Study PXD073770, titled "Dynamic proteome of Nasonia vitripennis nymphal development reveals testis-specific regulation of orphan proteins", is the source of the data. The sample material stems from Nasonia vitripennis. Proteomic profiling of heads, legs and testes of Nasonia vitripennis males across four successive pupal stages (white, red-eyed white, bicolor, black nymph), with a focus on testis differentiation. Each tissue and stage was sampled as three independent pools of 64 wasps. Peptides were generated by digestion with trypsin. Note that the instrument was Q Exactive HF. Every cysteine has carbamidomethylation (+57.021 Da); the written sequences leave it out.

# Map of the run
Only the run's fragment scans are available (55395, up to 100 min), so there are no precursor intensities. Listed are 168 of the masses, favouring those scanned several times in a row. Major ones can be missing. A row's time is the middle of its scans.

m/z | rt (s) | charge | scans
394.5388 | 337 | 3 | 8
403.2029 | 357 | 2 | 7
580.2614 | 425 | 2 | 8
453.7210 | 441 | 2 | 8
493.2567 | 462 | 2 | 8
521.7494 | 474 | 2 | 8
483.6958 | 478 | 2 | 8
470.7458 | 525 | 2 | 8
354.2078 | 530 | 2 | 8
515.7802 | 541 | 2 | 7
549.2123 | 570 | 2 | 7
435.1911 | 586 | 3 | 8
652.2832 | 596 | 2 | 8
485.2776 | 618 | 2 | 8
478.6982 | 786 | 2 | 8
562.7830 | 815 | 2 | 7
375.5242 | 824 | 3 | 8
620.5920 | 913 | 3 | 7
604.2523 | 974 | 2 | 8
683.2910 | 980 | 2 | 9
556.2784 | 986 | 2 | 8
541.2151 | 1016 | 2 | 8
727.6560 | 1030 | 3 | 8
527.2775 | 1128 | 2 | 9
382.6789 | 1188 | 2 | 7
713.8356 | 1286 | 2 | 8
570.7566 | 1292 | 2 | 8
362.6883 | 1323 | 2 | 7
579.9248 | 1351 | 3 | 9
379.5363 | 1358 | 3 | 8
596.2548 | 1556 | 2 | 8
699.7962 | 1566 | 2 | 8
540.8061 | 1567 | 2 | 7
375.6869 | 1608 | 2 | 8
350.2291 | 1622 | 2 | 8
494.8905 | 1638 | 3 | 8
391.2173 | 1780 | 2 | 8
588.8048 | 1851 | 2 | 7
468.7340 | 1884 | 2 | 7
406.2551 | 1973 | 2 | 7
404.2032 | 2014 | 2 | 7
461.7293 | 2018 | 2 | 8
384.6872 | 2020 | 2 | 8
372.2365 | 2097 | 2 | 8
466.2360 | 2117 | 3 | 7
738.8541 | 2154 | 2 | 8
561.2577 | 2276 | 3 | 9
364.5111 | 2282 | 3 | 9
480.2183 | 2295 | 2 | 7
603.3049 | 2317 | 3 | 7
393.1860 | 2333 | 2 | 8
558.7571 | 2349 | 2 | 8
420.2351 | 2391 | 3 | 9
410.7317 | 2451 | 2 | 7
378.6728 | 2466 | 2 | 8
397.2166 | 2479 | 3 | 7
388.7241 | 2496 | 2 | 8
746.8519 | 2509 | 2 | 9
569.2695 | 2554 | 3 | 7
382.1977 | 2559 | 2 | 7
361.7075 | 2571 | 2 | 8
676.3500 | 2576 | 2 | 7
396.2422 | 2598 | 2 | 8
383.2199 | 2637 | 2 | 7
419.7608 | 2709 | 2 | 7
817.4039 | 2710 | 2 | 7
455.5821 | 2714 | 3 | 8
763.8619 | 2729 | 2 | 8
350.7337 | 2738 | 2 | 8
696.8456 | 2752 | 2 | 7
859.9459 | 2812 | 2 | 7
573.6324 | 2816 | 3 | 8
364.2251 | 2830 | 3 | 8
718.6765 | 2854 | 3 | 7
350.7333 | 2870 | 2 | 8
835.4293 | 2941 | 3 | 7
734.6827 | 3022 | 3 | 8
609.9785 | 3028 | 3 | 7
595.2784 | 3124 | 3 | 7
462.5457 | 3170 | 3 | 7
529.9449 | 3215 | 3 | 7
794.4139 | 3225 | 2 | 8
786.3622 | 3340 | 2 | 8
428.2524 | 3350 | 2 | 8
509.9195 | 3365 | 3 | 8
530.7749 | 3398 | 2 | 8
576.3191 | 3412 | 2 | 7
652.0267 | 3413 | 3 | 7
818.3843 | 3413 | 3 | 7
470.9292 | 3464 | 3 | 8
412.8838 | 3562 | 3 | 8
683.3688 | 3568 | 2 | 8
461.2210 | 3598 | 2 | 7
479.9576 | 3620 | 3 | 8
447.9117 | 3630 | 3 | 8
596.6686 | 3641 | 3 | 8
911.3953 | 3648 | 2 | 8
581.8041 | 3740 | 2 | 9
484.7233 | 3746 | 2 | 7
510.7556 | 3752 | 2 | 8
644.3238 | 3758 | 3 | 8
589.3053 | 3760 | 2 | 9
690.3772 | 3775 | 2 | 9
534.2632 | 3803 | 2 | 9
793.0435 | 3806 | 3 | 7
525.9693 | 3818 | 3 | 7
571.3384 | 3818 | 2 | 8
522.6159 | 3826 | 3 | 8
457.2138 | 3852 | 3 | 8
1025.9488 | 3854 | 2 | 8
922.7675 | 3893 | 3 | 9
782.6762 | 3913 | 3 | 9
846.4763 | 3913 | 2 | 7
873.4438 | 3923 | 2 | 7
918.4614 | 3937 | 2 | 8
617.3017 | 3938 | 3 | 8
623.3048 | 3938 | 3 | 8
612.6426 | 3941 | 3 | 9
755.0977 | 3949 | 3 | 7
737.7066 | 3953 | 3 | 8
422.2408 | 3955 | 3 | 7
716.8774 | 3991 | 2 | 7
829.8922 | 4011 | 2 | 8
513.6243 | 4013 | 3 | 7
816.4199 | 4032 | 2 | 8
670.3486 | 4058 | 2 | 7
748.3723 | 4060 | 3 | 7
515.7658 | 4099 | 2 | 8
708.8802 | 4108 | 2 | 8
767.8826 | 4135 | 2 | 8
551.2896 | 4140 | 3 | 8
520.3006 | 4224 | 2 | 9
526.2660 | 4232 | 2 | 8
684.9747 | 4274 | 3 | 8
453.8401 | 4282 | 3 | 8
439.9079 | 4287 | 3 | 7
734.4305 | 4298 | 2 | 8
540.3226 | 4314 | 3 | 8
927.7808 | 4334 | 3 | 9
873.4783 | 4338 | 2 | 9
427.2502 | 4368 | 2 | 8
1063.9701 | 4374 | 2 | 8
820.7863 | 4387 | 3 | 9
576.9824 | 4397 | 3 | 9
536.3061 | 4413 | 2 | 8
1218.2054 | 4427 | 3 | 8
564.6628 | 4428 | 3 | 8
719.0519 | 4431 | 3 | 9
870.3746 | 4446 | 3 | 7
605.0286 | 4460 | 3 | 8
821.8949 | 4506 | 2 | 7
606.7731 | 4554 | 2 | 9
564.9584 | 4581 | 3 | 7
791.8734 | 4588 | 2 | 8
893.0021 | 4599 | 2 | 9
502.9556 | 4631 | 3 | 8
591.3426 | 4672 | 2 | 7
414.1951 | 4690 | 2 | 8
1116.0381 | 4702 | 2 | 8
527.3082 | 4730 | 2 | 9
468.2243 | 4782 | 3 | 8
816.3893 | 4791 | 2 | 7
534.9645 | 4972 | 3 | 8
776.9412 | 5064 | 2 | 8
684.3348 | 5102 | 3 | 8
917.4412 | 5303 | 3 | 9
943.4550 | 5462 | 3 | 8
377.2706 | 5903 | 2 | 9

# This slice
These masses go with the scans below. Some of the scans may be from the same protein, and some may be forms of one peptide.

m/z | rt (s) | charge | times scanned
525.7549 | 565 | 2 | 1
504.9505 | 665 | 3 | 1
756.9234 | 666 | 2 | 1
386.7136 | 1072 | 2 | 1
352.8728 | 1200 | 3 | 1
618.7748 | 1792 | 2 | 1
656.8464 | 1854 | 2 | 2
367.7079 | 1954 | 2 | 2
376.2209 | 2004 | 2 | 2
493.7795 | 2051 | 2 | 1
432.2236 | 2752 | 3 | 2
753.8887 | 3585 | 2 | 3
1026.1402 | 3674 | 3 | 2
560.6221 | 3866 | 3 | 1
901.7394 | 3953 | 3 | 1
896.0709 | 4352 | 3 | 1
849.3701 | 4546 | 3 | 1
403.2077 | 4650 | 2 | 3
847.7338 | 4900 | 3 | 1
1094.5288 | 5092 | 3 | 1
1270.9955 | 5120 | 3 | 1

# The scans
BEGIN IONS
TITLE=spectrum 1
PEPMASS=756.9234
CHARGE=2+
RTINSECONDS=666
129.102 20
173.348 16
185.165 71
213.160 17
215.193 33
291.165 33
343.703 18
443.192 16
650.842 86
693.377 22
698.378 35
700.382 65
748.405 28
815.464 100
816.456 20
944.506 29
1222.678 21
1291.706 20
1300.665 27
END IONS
Fragment ions: 291.165 = y3 +SGK; 815.464 = y8; 944.506 = y9 +E; 1300.665 = y13; 650.842 = y13++; 700.382 = y14++ +V; 213.160 = b2 +IV; 698.378 = b7; 1222.678 = b12; 129.102 = y1-H2O; 1291.706 = b13-H2O; 185.165 = a2; 748.405 = precursor-NH3++
Candidate: IVGGNKEPAKVESGK
Confidence: probable
Next best: none found
From: Hydroxysteroid dehydrogenase-like protein 2 (100117097, A0A7M7G8R7)

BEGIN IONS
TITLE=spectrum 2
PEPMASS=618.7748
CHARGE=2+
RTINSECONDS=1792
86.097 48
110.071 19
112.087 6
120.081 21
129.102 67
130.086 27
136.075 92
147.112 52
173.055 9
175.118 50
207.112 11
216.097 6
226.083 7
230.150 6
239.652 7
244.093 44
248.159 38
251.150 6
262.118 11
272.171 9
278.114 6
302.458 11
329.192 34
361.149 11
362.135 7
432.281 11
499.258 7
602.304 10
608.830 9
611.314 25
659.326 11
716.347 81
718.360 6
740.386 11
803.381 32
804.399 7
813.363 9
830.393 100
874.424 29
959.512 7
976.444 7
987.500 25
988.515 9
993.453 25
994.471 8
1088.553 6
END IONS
Fragment ions: 175.118 = y1 +R; 272.171 = y2 +P; 329.192 = y3 +G; 602.304 = y5 +CL; 659.326 = y6 +G; 716.347 = y7 +G; 830.393 = y8 +N; 993.453 = y9 +Y; 173.055 = b2 +GD; 244.093 = b3 +A; 813.363 = y8-NH3; 226.083 = b3-H2O; 216.097 = a3; 278.114 = internal YN; 86.097 = immonium L/I; 112.087 = immonium R-NH3; 136.075 = immonium Y
Candidate: GDAYNGGCLGPR
Confidence: confident
Next best: none found
From: Transmembrane protein 50A (100117505, A0A7M7G3L8)

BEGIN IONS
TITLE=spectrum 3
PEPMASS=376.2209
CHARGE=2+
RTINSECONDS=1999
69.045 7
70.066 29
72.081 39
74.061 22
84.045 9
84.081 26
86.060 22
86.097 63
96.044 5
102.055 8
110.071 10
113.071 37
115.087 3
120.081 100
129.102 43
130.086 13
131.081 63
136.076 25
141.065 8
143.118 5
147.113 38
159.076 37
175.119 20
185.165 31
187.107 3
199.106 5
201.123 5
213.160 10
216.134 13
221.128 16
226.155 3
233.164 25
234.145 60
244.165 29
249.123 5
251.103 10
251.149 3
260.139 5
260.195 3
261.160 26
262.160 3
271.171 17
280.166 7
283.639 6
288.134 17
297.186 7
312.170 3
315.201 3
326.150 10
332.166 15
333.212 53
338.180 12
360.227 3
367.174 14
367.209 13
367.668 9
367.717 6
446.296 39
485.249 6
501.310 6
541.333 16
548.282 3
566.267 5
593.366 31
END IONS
Fragment ions: 147.113 = y1 +K; 234.145 = y2 +S; 333.212 = y3 +V; 446.296 = y4 +L; 593.366 = y5 +F; 297.186 = y5++; 159.076 = b2 +GT; 129.102 = y1-H2O; 130.086 = y1-NH3; 216.134 = y2-H2O; 315.201 = y3-H2O; 141.065 = b2-H2O; 288.134 = b3-H2O; 131.081 = a2; 185.165 = internal LV-CO; 187.107 = internal VS; 213.160 = internal LV; 221.128 = internal TF-CO; 233.164 = internal FL-CO; 249.123 = internal TF; 261.160 = internal FL; 360.227 = internal FLV; 72.081 = immonium V; 74.061 = immonium T; 84.081 = immonium K-NH3; 86.097 = immonium L/I; 120.081 = immonium F
Candidate: GTFLVSK
Confidence: probable
Next best: none found
From: Hydroxysteroid dehydrogenase-like protein 2 (100117097, A0A7M7G8R7)

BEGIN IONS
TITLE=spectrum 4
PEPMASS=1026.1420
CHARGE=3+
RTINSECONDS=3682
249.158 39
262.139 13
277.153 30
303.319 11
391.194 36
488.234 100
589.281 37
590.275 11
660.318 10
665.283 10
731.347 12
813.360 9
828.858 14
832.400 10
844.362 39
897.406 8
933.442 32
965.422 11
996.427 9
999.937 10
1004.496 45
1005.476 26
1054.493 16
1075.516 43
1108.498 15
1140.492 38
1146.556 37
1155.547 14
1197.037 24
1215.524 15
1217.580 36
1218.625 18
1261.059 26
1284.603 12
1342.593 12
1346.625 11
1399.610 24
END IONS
Fragment ions: none
Candidate: no reliable match

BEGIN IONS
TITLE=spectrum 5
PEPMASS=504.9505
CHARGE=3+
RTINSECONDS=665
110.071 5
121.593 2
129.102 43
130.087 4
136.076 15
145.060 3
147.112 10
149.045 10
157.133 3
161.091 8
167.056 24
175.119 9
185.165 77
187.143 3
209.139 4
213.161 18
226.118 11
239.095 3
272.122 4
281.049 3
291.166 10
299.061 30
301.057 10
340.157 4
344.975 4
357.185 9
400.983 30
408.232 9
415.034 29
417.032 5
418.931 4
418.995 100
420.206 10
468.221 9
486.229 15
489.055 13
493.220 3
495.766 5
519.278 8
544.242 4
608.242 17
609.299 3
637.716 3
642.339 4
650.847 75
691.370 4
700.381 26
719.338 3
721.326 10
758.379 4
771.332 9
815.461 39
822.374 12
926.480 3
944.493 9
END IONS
The same neutral mass as scan 1, in a different charge state and at about the same time. Shared peaks include that scan's b2, y3, y8, y9, y13++ and y14++.
Fragment ions: 147.112 = y1 +K; 291.166 = y3 +SG; 420.206 = y4 +E; 519.278 = y5 +V; 815.461 = y8 +PAK; 408.232 = y8++; 944.493 = y9 +E; 650.847 = y13++; 700.381 = y14++ +V; 213.161 = b2 +IV; 129.102 = y1-H2O; 130.087 = y1-NH3; 926.480 = y9-H2O; 642.339 = y13-NH3++; 691.370 = y14-H2O++; 185.165 = a2; 357.185 = internal GGNK
Candidate: IVGGNKEPAKVESGK
Confidence: confident
Next best: none found
From: Hydroxysteroid dehydrogenase-like protein 2 (100117097, A0A7M7G8R7)
Apparently also in the isolation window: TSTLDNGM(+15.99)R, 2+, precursor 505.73. Ions: 175.119 = y1; 493.220 = y4; 608.242 = y5; 721.326 = y6; 822.374 = y7

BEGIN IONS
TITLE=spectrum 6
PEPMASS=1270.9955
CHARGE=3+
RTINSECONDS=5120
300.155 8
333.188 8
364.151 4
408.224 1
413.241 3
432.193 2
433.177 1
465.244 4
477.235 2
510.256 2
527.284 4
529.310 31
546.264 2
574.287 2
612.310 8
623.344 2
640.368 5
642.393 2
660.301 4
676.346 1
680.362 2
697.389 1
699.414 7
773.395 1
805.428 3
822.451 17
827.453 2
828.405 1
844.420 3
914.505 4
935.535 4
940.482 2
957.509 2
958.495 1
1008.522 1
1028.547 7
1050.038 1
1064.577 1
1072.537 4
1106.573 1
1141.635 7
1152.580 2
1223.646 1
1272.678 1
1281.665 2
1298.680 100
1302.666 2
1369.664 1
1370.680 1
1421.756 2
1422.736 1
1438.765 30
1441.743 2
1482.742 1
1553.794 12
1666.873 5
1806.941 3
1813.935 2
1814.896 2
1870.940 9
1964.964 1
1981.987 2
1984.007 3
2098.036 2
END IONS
Fragment ions: none
Candidate: unidentified

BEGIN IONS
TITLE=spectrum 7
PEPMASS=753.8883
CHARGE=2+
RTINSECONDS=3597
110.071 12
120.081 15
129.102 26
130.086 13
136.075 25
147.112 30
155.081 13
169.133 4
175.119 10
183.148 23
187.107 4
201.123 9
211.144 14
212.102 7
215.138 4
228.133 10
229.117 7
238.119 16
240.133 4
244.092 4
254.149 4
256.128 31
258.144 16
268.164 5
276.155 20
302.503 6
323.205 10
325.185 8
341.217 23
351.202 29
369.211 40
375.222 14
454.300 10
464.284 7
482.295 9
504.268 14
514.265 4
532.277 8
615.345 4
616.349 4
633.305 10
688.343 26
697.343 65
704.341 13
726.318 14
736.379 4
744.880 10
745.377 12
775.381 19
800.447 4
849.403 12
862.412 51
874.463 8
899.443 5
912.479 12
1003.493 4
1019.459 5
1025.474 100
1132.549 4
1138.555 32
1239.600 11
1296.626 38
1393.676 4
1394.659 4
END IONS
Fragment ions: 147.112 = y1 +K; 276.155 = y2 +E; 375.222 = y3 +V; 504.268 = y4 +E; 633.305 = y5 +E; 704.341 = y6 +A; 775.381 = y7 +A; 862.412 = y8 +S; 1025.474 = y9 +Y; 1138.555 = y10 +I; 1239.600 = y11 +T; 1296.626 = y12 +G; 1393.676 = y13 +P; 697.343 = y13++; 211.144 = b2 +LP; 268.164 = b3 +G; 369.211 = b4 +T; 482.295 = b5 +I; 874.463 = b9; 1132.549 = b11 +EE; 129.102 = y1-H2O; 130.086 = y1-NH3; 258.144 = y2-H2O; 688.343 = y13-H2O++; 351.202 = b4-H2O; 464.284 = b5-H2O; 183.148 = a2; 341.217 = a4; 454.300 = a5; 744.880 = precursor-H2O++; 745.377 = precursor-NH3++; 155.081 = internal PG; 201.123 = internal EV-CO; 215.138 = internal TI; 229.117 = internal EV; 238.119 = internal PGT-H2O; 256.128 = internal PGT; 532.277 = internal PGTIY; 136.075 = immonium Y
Candidate: LPGTIYSAAEEVEK
Confidence: confident
Next best: none found
From: Hydroxysteroid dehydrogenase-like protein 2 (100117097, A0A7M7G8R7)

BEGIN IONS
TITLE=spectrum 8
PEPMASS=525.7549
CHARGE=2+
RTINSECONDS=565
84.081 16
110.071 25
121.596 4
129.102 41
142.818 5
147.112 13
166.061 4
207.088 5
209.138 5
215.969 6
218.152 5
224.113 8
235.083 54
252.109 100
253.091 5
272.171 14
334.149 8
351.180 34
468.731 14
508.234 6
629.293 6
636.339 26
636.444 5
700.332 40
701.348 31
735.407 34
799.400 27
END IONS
Fragment ions: 147.112 = y1 +K; 218.152 = y2 +A; 629.293 = y5 +YTM(+15.99); 700.332 = y6 +A; 799.400 = y7 +V; 468.731 = y8++ +H; 252.109 = b2 +NH; 351.180 = b3 +V; 129.102 = y1-H2O; 735.407 = y7-CH4SO; 235.083 = b2-NH3; 334.149 = b3-NH3; 224.113 = a2; 84.081 = immonium K-NH3; 110.071 = immonium H
Candidate: NHVAYTM(+15.99)AK
Confidence: confident
Next best: none found
From: Hydroxysteroid dehydrogenase-like protein 2 (100117097, A0A7M7G8R7)

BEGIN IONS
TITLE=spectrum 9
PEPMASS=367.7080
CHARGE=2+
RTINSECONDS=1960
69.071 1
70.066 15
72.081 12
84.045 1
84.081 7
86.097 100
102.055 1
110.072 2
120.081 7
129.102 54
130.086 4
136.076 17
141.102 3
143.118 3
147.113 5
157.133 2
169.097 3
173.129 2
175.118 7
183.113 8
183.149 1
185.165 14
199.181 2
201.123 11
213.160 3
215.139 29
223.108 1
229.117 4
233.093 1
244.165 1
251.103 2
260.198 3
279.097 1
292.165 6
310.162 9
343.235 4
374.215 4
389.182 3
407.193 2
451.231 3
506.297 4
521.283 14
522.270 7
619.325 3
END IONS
Fragment ions: none
Candidate: no peptide assigned

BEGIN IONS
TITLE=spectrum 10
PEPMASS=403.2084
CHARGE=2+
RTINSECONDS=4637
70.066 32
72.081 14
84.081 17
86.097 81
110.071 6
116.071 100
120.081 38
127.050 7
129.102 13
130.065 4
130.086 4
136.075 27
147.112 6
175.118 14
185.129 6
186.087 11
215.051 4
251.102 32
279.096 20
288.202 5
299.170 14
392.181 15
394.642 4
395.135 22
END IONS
Fragment ions: 116.071 = y1 +P; 279.096 = b2 +DY; 392.181 = b3 +L; 251.102 = a2; 185.129 = internal LA; 186.087 = internal AN; 299.170 = internal LAN; 70.066 = immonium P; 86.097 = immonium L/I; 136.075 = immonium Y
Candidate: DYLANIP
Confidence: possible
Next best: none found
From: Proteasome subunit alpha type (100115262, A0A7M7G9N9), if the peptide is right

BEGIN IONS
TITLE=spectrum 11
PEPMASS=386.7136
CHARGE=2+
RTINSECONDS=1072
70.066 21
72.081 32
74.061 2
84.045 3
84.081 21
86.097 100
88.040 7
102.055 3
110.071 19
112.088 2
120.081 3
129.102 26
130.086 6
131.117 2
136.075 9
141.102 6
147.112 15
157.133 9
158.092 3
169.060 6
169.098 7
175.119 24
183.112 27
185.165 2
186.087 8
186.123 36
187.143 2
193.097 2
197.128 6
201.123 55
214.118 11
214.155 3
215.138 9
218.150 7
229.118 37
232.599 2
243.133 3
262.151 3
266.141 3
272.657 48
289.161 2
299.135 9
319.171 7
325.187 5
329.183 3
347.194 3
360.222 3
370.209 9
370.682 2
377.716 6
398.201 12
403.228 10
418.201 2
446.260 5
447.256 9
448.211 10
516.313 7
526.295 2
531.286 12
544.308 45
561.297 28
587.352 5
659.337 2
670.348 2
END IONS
Fragment ions: 147.112 = y1 +K; 360.222 = y3 +NV; 447.256 = y4 +S; 544.308 = y5 +P; 272.657 = y5++; 659.337 = y6 +D; 229.118 = b2 +LD; 129.102 = y1-H2O; 130.086 = y1-NH3; 526.295 = y5-H2O; 201.123 = a2; 186.123 = internal NV-CO; 214.118 = internal NV; 299.135 = internal PSN; 398.201 = internal PSNV; 70.066 = immonium P; 72.081 = immonium V; 84.081 = immonium K-NH3; 86.097 = immonium L/I; 88.040 = immonium D
Candidate: LDPSNVK
Confidence: probable
Next best: none found
From: Proteasome subunit alpha type (100115262, A0A7M7G9N9)

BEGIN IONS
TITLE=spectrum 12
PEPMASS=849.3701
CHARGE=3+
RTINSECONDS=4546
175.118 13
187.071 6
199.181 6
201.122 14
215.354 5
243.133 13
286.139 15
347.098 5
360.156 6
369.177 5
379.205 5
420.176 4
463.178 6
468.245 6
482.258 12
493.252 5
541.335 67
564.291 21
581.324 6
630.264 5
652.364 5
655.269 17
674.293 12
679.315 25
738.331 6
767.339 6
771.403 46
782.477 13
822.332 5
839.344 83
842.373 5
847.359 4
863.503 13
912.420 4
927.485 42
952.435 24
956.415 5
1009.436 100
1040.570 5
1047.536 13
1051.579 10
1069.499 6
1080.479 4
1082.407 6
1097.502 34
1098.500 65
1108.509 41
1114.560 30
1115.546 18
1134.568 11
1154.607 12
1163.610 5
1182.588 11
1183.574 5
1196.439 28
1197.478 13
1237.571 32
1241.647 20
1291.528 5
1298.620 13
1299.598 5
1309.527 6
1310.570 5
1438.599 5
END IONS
Fragment ions: 175.118 = y1 +R; 379.205 = y3 +GF; 493.252 = y4 +N; 564.291 = y5 +A; 679.315 = y6 +D; 839.344 = y7 +C; 420.176 = y7++; 952.435 = y8 +I; 1009.436 = y9 +G; 1108.509 = y10 +V; 1237.571 = y11 +E; 187.071 = b2 +EG; 463.178 = b4 +FE; 1082.407 = b10; 1196.439 = b11 +N; 1309.527 = b12 +I; 1438.599 = b13 +E; 822.332 = y7-NH3; 630.264 = b6-H2O; 1291.528 = b12-H2O; 243.133 = internal IE; 286.139 = internal EVG; 347.098 = internal CDA
Candidate: EGFEGQM(+15.99)TADNIEVGICDANGFR
Confidence: confident
Next best: none found
From: Proteasome subunit alpha type (100115262, A0A7M7G9N9)

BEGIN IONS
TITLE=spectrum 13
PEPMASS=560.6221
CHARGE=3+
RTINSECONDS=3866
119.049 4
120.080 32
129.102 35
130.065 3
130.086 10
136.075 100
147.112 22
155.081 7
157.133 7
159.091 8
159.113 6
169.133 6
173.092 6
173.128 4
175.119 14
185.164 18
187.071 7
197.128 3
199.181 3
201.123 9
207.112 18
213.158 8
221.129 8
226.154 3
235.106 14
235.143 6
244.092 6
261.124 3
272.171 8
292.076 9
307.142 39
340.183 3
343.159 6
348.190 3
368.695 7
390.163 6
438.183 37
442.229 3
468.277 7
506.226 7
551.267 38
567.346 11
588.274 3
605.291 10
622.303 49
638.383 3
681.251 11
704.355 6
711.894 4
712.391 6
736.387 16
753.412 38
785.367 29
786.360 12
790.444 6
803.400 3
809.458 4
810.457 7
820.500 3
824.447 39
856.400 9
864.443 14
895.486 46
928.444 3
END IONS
Fragment ions: 147.112 = y1 +K; 307.142 = y2 +C; 438.183 = y3 +M; 551.267 = y4 +I; 622.303 = y5 +A; 785.367 = y6 +Y; 856.400 = y7 +A; 226.154 = b2 +KP; 468.277 = b4 +EI; 567.346 = b5 +V; 638.383 = b6 +A; 753.412 = b7 +D; 824.447 = b8 +A; 895.486 = b9 +A; 129.102 = y1-H2O; 130.086 = y1-NH3; 736.387 = b7-NH3; 368.695 = b7-NH3++; 185.164 = internal IV-CO; 187.071 = internal AD; 207.112 = internal AY-CO; 213.158 = internal IV; 235.106 = internal AY; 292.076 = internal MC; 340.183 = internal PEI; 348.190 = internal YAI; 136.075 = immonium Y
Candidate: KPEIVADAAYAIMCK
Confidence: confident
Next best: none found
From: Hydroxysteroid dehydrogenase-like protein 2 (100117097, A0A7M7G8R7)

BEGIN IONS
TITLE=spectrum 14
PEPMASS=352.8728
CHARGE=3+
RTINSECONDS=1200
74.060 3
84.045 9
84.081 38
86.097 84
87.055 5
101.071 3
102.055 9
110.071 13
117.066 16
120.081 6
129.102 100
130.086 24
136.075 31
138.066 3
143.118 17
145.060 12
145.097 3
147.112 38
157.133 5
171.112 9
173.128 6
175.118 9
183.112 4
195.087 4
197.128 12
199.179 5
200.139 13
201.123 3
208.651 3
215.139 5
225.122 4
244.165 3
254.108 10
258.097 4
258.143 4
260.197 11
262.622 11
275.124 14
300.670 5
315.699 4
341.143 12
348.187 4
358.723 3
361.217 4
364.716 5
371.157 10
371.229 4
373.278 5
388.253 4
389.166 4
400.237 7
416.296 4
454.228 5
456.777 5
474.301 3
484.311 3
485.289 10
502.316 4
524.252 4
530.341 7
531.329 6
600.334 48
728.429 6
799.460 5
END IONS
Fragment ions: 147.112 = y1 +K; 74.060 = y1++; 260.197 = y2 +L; 388.253 = y3 +Q; 600.334 = y5 +PD; 300.670 = y5++; 728.429 = y6 +K; 364.716 = y6++; 799.460 = y7 +A; 400.237 = y7++; 456.777 = y8++ +L; 485.289 = y9++ +G; 145.060 = b2 +SG; 258.143 = b3 +L; 129.102 = y1-H2O; 130.086 = y1-NH3; 371.229 = y3-NH3; 117.066 = a2; 341.143 = internal PDQ; 454.228 = internal PDQL; 84.045 = immonium Q-NH3; 84.081 = immonium K-NH3; 86.097 = immonium L/I; 101.071 = immonium Q
Candidate: SGLAKPDQLK
Confidence: confident
Next best: none found
From: Eukaryotic translation initiation factor eIF1 (103316865, A0A7M7QAC7)

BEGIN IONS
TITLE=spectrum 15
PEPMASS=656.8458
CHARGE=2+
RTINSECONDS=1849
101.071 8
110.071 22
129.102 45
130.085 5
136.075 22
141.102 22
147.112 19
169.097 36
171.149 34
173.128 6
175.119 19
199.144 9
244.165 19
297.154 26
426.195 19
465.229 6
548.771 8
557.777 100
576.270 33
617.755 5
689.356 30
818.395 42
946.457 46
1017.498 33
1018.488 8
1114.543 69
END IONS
Fragment ions: 175.119 = y1 +R; 576.270 = y5; 689.356 = y6 +I; 818.395 = y7 +E; 946.457 = y8 +Q; 1017.498 = y9 +A; 1114.543 = y10 +P; 557.777 = y10++; 199.144 = b2 +VV; 548.771 = y10-H2O++; 171.149 = a2; 141.102 = internal PA-CO; 169.097 = internal PA; 297.154 = internal PAQ; 426.195 = internal PAQE; 101.071 = immonium Q
Candidate: VVPAQEINASER
Confidence: confident
Next best: none found
From: Drebrin-like protein (100121121, A0A7M7G634)

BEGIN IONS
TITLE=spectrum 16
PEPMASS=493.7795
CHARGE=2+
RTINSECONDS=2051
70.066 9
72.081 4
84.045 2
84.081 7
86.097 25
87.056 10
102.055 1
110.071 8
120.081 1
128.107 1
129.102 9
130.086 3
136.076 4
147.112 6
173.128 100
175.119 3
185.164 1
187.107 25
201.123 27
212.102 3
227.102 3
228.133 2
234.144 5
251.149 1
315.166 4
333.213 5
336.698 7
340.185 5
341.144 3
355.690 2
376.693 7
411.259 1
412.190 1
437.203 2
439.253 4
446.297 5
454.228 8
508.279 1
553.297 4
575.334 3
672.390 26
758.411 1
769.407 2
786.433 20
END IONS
Fragment ions: 147.112 = y1 +K; 234.144 = y2 +S; 333.213 = y3 +V; 446.297 = y4 +L; 575.334 = y5 +E; 672.390 = y6 +P; 336.698 = y6++; 786.433 = y7 +N; 201.123 = b2 +SI; 315.166 = b3 +N; 129.102 = y1-H2O; 130.086 = y1-NH3; 769.407 = y7-NH3; 173.128 = a2; 187.107 = internal VS; 212.102 = internal NP; 227.102 = internal PE; 228.133 = internal IN; 340.185 = internal PEL; 341.144 = internal NPE; 439.253 = internal PELV; 454.228 = internal INPE; 70.066 = immonium P; 72.081 = immonium V; 84.045 = immonium E-H2O; 84.081 = immonium K-NH3; 86.097 = immonium L/I; 87.056 = immonium N; 102.055 = immonium E
Candidate: SINPELVSK
Confidence: confident
Next best: none found
From: Hydroxysteroid dehydrogenase-like protein 2 (100117097, A0A7M7G8R7)

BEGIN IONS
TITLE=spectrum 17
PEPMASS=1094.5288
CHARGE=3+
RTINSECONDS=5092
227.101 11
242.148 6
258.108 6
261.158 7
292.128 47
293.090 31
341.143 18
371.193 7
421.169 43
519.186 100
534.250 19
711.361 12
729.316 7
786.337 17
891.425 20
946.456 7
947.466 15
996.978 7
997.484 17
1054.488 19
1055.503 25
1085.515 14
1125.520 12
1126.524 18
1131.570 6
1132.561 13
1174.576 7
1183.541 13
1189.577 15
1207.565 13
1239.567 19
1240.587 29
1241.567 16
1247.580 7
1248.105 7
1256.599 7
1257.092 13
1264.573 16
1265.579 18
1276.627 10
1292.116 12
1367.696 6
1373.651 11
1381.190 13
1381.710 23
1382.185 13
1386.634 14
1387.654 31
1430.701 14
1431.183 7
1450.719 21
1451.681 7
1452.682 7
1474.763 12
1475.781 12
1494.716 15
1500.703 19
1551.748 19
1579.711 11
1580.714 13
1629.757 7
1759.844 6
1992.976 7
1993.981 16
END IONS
Fragment ions: 293.090 = y2 +NC; 519.186 = y4 +PE; 729.316 = y6 +PL; 786.337 = y7 +G; 1183.541 = y10 +HLF; 1450.719 = y13 +PAV; 1551.748 = y14 +T; 1992.976 = y18; 996.978 = y18++; 1054.488 = y19++ +D; 1256.599 = y23++; 1292.116 = y24++ +A; 1373.651 = y25++ +Y; 1494.716 = y27++ +EL; 292.128 = b2 +YQ; 421.169 = b3 +E; 534.250 = b4 +L; 1381.190 = b25++; 1265.579 = y11-NH3; 1247.580 = y23-H2O++; 1248.105 = y23-NH3++; 227.101 = internal PE; 258.108 = internal QE; 261.158 = internal FL; 341.143 = internal PEN; 997.484 = y18++ iso1; 1257.092 = y23++ iso1; 1993.981 = y18 iso1
Candidate: YQELYASFLGDPTDKTPAVHLFGPLPENC via the M+2 peak
Confidence: probable
Next best: none found
From: EF-hand domain-containing protein (100122569, A0A7M7QUS1)

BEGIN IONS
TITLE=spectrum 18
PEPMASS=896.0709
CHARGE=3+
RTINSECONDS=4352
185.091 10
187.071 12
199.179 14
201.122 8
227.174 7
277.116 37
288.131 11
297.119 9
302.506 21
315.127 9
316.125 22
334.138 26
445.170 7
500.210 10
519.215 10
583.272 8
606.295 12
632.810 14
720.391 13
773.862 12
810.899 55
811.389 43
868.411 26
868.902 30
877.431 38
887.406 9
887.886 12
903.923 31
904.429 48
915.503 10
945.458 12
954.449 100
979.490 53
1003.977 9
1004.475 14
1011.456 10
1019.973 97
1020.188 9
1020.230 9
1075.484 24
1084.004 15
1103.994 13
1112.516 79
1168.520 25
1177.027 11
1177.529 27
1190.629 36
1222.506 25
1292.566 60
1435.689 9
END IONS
Fragment ions: 720.391 = y6; 583.272 = y10++; 632.810 = y11++ +V; 810.899 = y14++ +NIE; 868.411 = y15++ +D; 903.923 = y16++ +A; 954.449 = y17++ +T; 1019.973 = y18++ +M; 1084.004 = y19++ +Q; 1112.516 = y20++ +G; 1177.027 = y21++ +E; 187.071 = b2 +EG; 334.138 = b3 +F; 945.458 = y17-H2O++; 1011.456 = y18-NH3++; 1075.484 = y19-NH3++; 1103.994 = y20-NH3++; 1168.520 = y21-NH3++; 316.125 = b3-H2O; 445.170 = b4-H2O; 277.116 = internal FE; 297.119 = internal EGQ-H2O; 315.127 = internal EGQ; 904.429 = y16++ iso1; 1177.529 = y21++ iso1
Candidate: EGFEGQMTADNIEVGICDANGFRR
Confidence: confident
Next best: none found
From: Proteasome subunit alpha type (100115262, A0A7M7G9N9)

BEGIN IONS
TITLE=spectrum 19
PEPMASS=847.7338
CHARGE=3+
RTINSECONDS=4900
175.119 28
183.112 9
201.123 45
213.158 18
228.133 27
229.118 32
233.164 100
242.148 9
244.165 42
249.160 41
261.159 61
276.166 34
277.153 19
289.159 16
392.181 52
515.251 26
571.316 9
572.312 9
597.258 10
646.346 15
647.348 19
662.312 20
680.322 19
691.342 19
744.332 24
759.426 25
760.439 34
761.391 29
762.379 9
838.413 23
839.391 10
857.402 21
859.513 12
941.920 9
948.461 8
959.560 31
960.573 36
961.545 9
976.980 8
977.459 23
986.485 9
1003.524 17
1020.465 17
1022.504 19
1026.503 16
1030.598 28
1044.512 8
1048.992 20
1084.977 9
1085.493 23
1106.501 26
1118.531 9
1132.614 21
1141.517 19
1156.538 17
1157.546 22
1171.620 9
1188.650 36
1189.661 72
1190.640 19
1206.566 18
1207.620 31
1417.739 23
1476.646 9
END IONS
Fragment ions: none
Candidate: none found

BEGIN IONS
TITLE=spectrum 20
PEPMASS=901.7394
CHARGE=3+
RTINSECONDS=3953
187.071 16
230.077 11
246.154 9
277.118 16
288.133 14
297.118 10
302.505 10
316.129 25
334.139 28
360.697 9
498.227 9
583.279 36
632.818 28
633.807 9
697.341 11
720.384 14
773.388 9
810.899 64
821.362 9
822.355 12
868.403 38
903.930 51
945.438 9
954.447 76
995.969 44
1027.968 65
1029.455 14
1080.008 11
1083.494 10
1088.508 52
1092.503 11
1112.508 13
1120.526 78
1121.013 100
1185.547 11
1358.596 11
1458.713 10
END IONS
Fragment ions: 720.384 = y6; 360.697 = y6++; 498.227 = y8++ +CD; 583.279 = y10++ +GI; 632.818 = y11++ +V; 697.341 = y12++ +E; 810.899 = y14++ +NI; 868.403 = y15++ +D; 903.930 = y16++ +A; 954.447 = y17++ +T; 1027.968 = y18++ +M(+15.99); 1120.526 = y20++ +GQ; 187.071 = b2 +EG; 334.139 = b3 +F; 945.438 = y17-H2O++; 995.969 = y18-CH4SO++; 1083.494 = y19-NH3++; 1088.508 = y20-CH4SO++; 316.129 = b3-H2O; 230.077 = internal DN; 277.118 = internal FE
Candidate: EGFEGQM(+15.99)TADNIEVGICDANGFRR via the M+1 peak
Confidence: confident
Next best: none found
From: Proteasome subunit alpha type (100115262, A0A7M7G9N9)

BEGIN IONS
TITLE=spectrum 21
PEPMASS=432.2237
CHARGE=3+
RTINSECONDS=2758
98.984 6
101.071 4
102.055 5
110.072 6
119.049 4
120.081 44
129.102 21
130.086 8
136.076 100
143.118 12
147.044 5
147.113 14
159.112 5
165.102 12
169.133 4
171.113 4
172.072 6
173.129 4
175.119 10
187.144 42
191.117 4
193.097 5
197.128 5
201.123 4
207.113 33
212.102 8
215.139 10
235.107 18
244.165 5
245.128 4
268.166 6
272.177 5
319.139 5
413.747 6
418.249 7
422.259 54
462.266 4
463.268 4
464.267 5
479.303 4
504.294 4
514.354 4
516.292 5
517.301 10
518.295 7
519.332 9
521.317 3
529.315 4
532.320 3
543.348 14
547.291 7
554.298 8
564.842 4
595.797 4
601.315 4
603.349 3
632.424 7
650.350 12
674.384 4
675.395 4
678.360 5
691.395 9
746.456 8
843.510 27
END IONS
Fragment ions: 175.119 = y1 +R; 532.320 = y4 +PFI; 418.249 = y6++ +FR; 547.291 = y8++ +EE; 595.797 = y9-NH3++; 102.055 = immonium E; 120.081 = immonium F
Candidate: SNEEFRPFIR
Confidence: probable
Next best: none found
From: Protein RER1 (100114749, A0A7M7QUG2)

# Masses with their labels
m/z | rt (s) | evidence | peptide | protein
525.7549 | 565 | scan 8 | NHVAYTM(+15.99)AK | Hydroxysteroid dehydrogenase-like protein 2 (A0A7M7G8R7)
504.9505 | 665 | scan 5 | IVGGNKEPAKVESGK | Hydroxysteroid dehydrogenase-like protein 2 (A0A7M7G8R7)
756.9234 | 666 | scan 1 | IVGGNKEPAKVESGK | Hydroxysteroid dehydrogenase-like protein 2 (A0A7M7G8R7)
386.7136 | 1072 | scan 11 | LDPSNVK | Proteasome subunit alpha type (A0A7M7G9N9)
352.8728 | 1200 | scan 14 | SGLAKPDQLK | Eukaryotic translation initiation factor eIF1 (A0A7M7QAC7)
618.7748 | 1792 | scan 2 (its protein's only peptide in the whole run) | GDAYNGGCLGPR | Transmembrane protein 50A (A0A7M7G3L8) (rests on one peptide)
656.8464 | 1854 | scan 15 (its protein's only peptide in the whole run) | VVPAQEINASER | Drebrin-like protein (A0A7M7G634) (rests on one peptide)
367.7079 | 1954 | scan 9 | unassigned | -
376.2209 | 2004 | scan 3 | GTFLVSK | Hydroxysteroid dehydrogenase-like protein 2 (A0A7M7G8R7)
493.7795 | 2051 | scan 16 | SINPELVSK | Hydroxysteroid dehydrogenase-like protein 2 (A0A7M7G8R7)
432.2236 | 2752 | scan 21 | SNEEFRPFIR | Protein RER1 (A0A7M7QUG2)
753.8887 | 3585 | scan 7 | LPGTIYSAAEEVEK | Hydroxysteroid dehydrogenase-like protein 2 (A0A7M7G8R7)
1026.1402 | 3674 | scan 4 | unassigned | -
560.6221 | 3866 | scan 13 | KPEIVADAAYAIMCK | Hydroxysteroid dehydrogenase-like protein 2 (A0A7M7G8R7)
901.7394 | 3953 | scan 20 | EGFEGQM(+15.99)TADNIEVGICDANGFRR via the M+1 peak | Proteasome subunit alpha type (A0A7M7G9N9)
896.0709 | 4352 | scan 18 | EGFEGQMTADNIEVGICDANGFRR | Proteasome subunit alpha type (A0A7M7G9N9)
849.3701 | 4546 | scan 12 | EGFEGQM(+15.99)TADNIEVGICDANGFR | Proteasome subunit alpha type (A0A7M7G9N9)
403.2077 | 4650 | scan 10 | DYLANIP (uncertain) | Proteasome subunit alpha type (A0A7M7G9N9), if the peptide is right
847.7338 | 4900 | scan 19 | unassigned | -
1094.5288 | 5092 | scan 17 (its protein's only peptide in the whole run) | YQELYASFLGDPTDKTPAVHLFGPLPENC via the M+2 peak | EF-hand domain-containing protein (A0A7M7QUS1) (rests on one peptide)
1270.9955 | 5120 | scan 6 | unassigned | -

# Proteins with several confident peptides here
- Scans 1, 3, 5, 7, 8, 13 and 16: 6 peptides of Hydroxysteroid dehydrogenase-like protein 2 (100117097, A0A7M7G8R7). These scans cover residues 49-62, 127-133, 163-171, 220-234, 286-300 and 311-319 of its 409 residues.
- Scans 11, 12, 18 and 20: 3 peptides of Proteasome subunit alpha type (100115262, A0A7M7G9N9). These scans cover residues 197-227 of its 234 residues. Scan 10 may belong here too.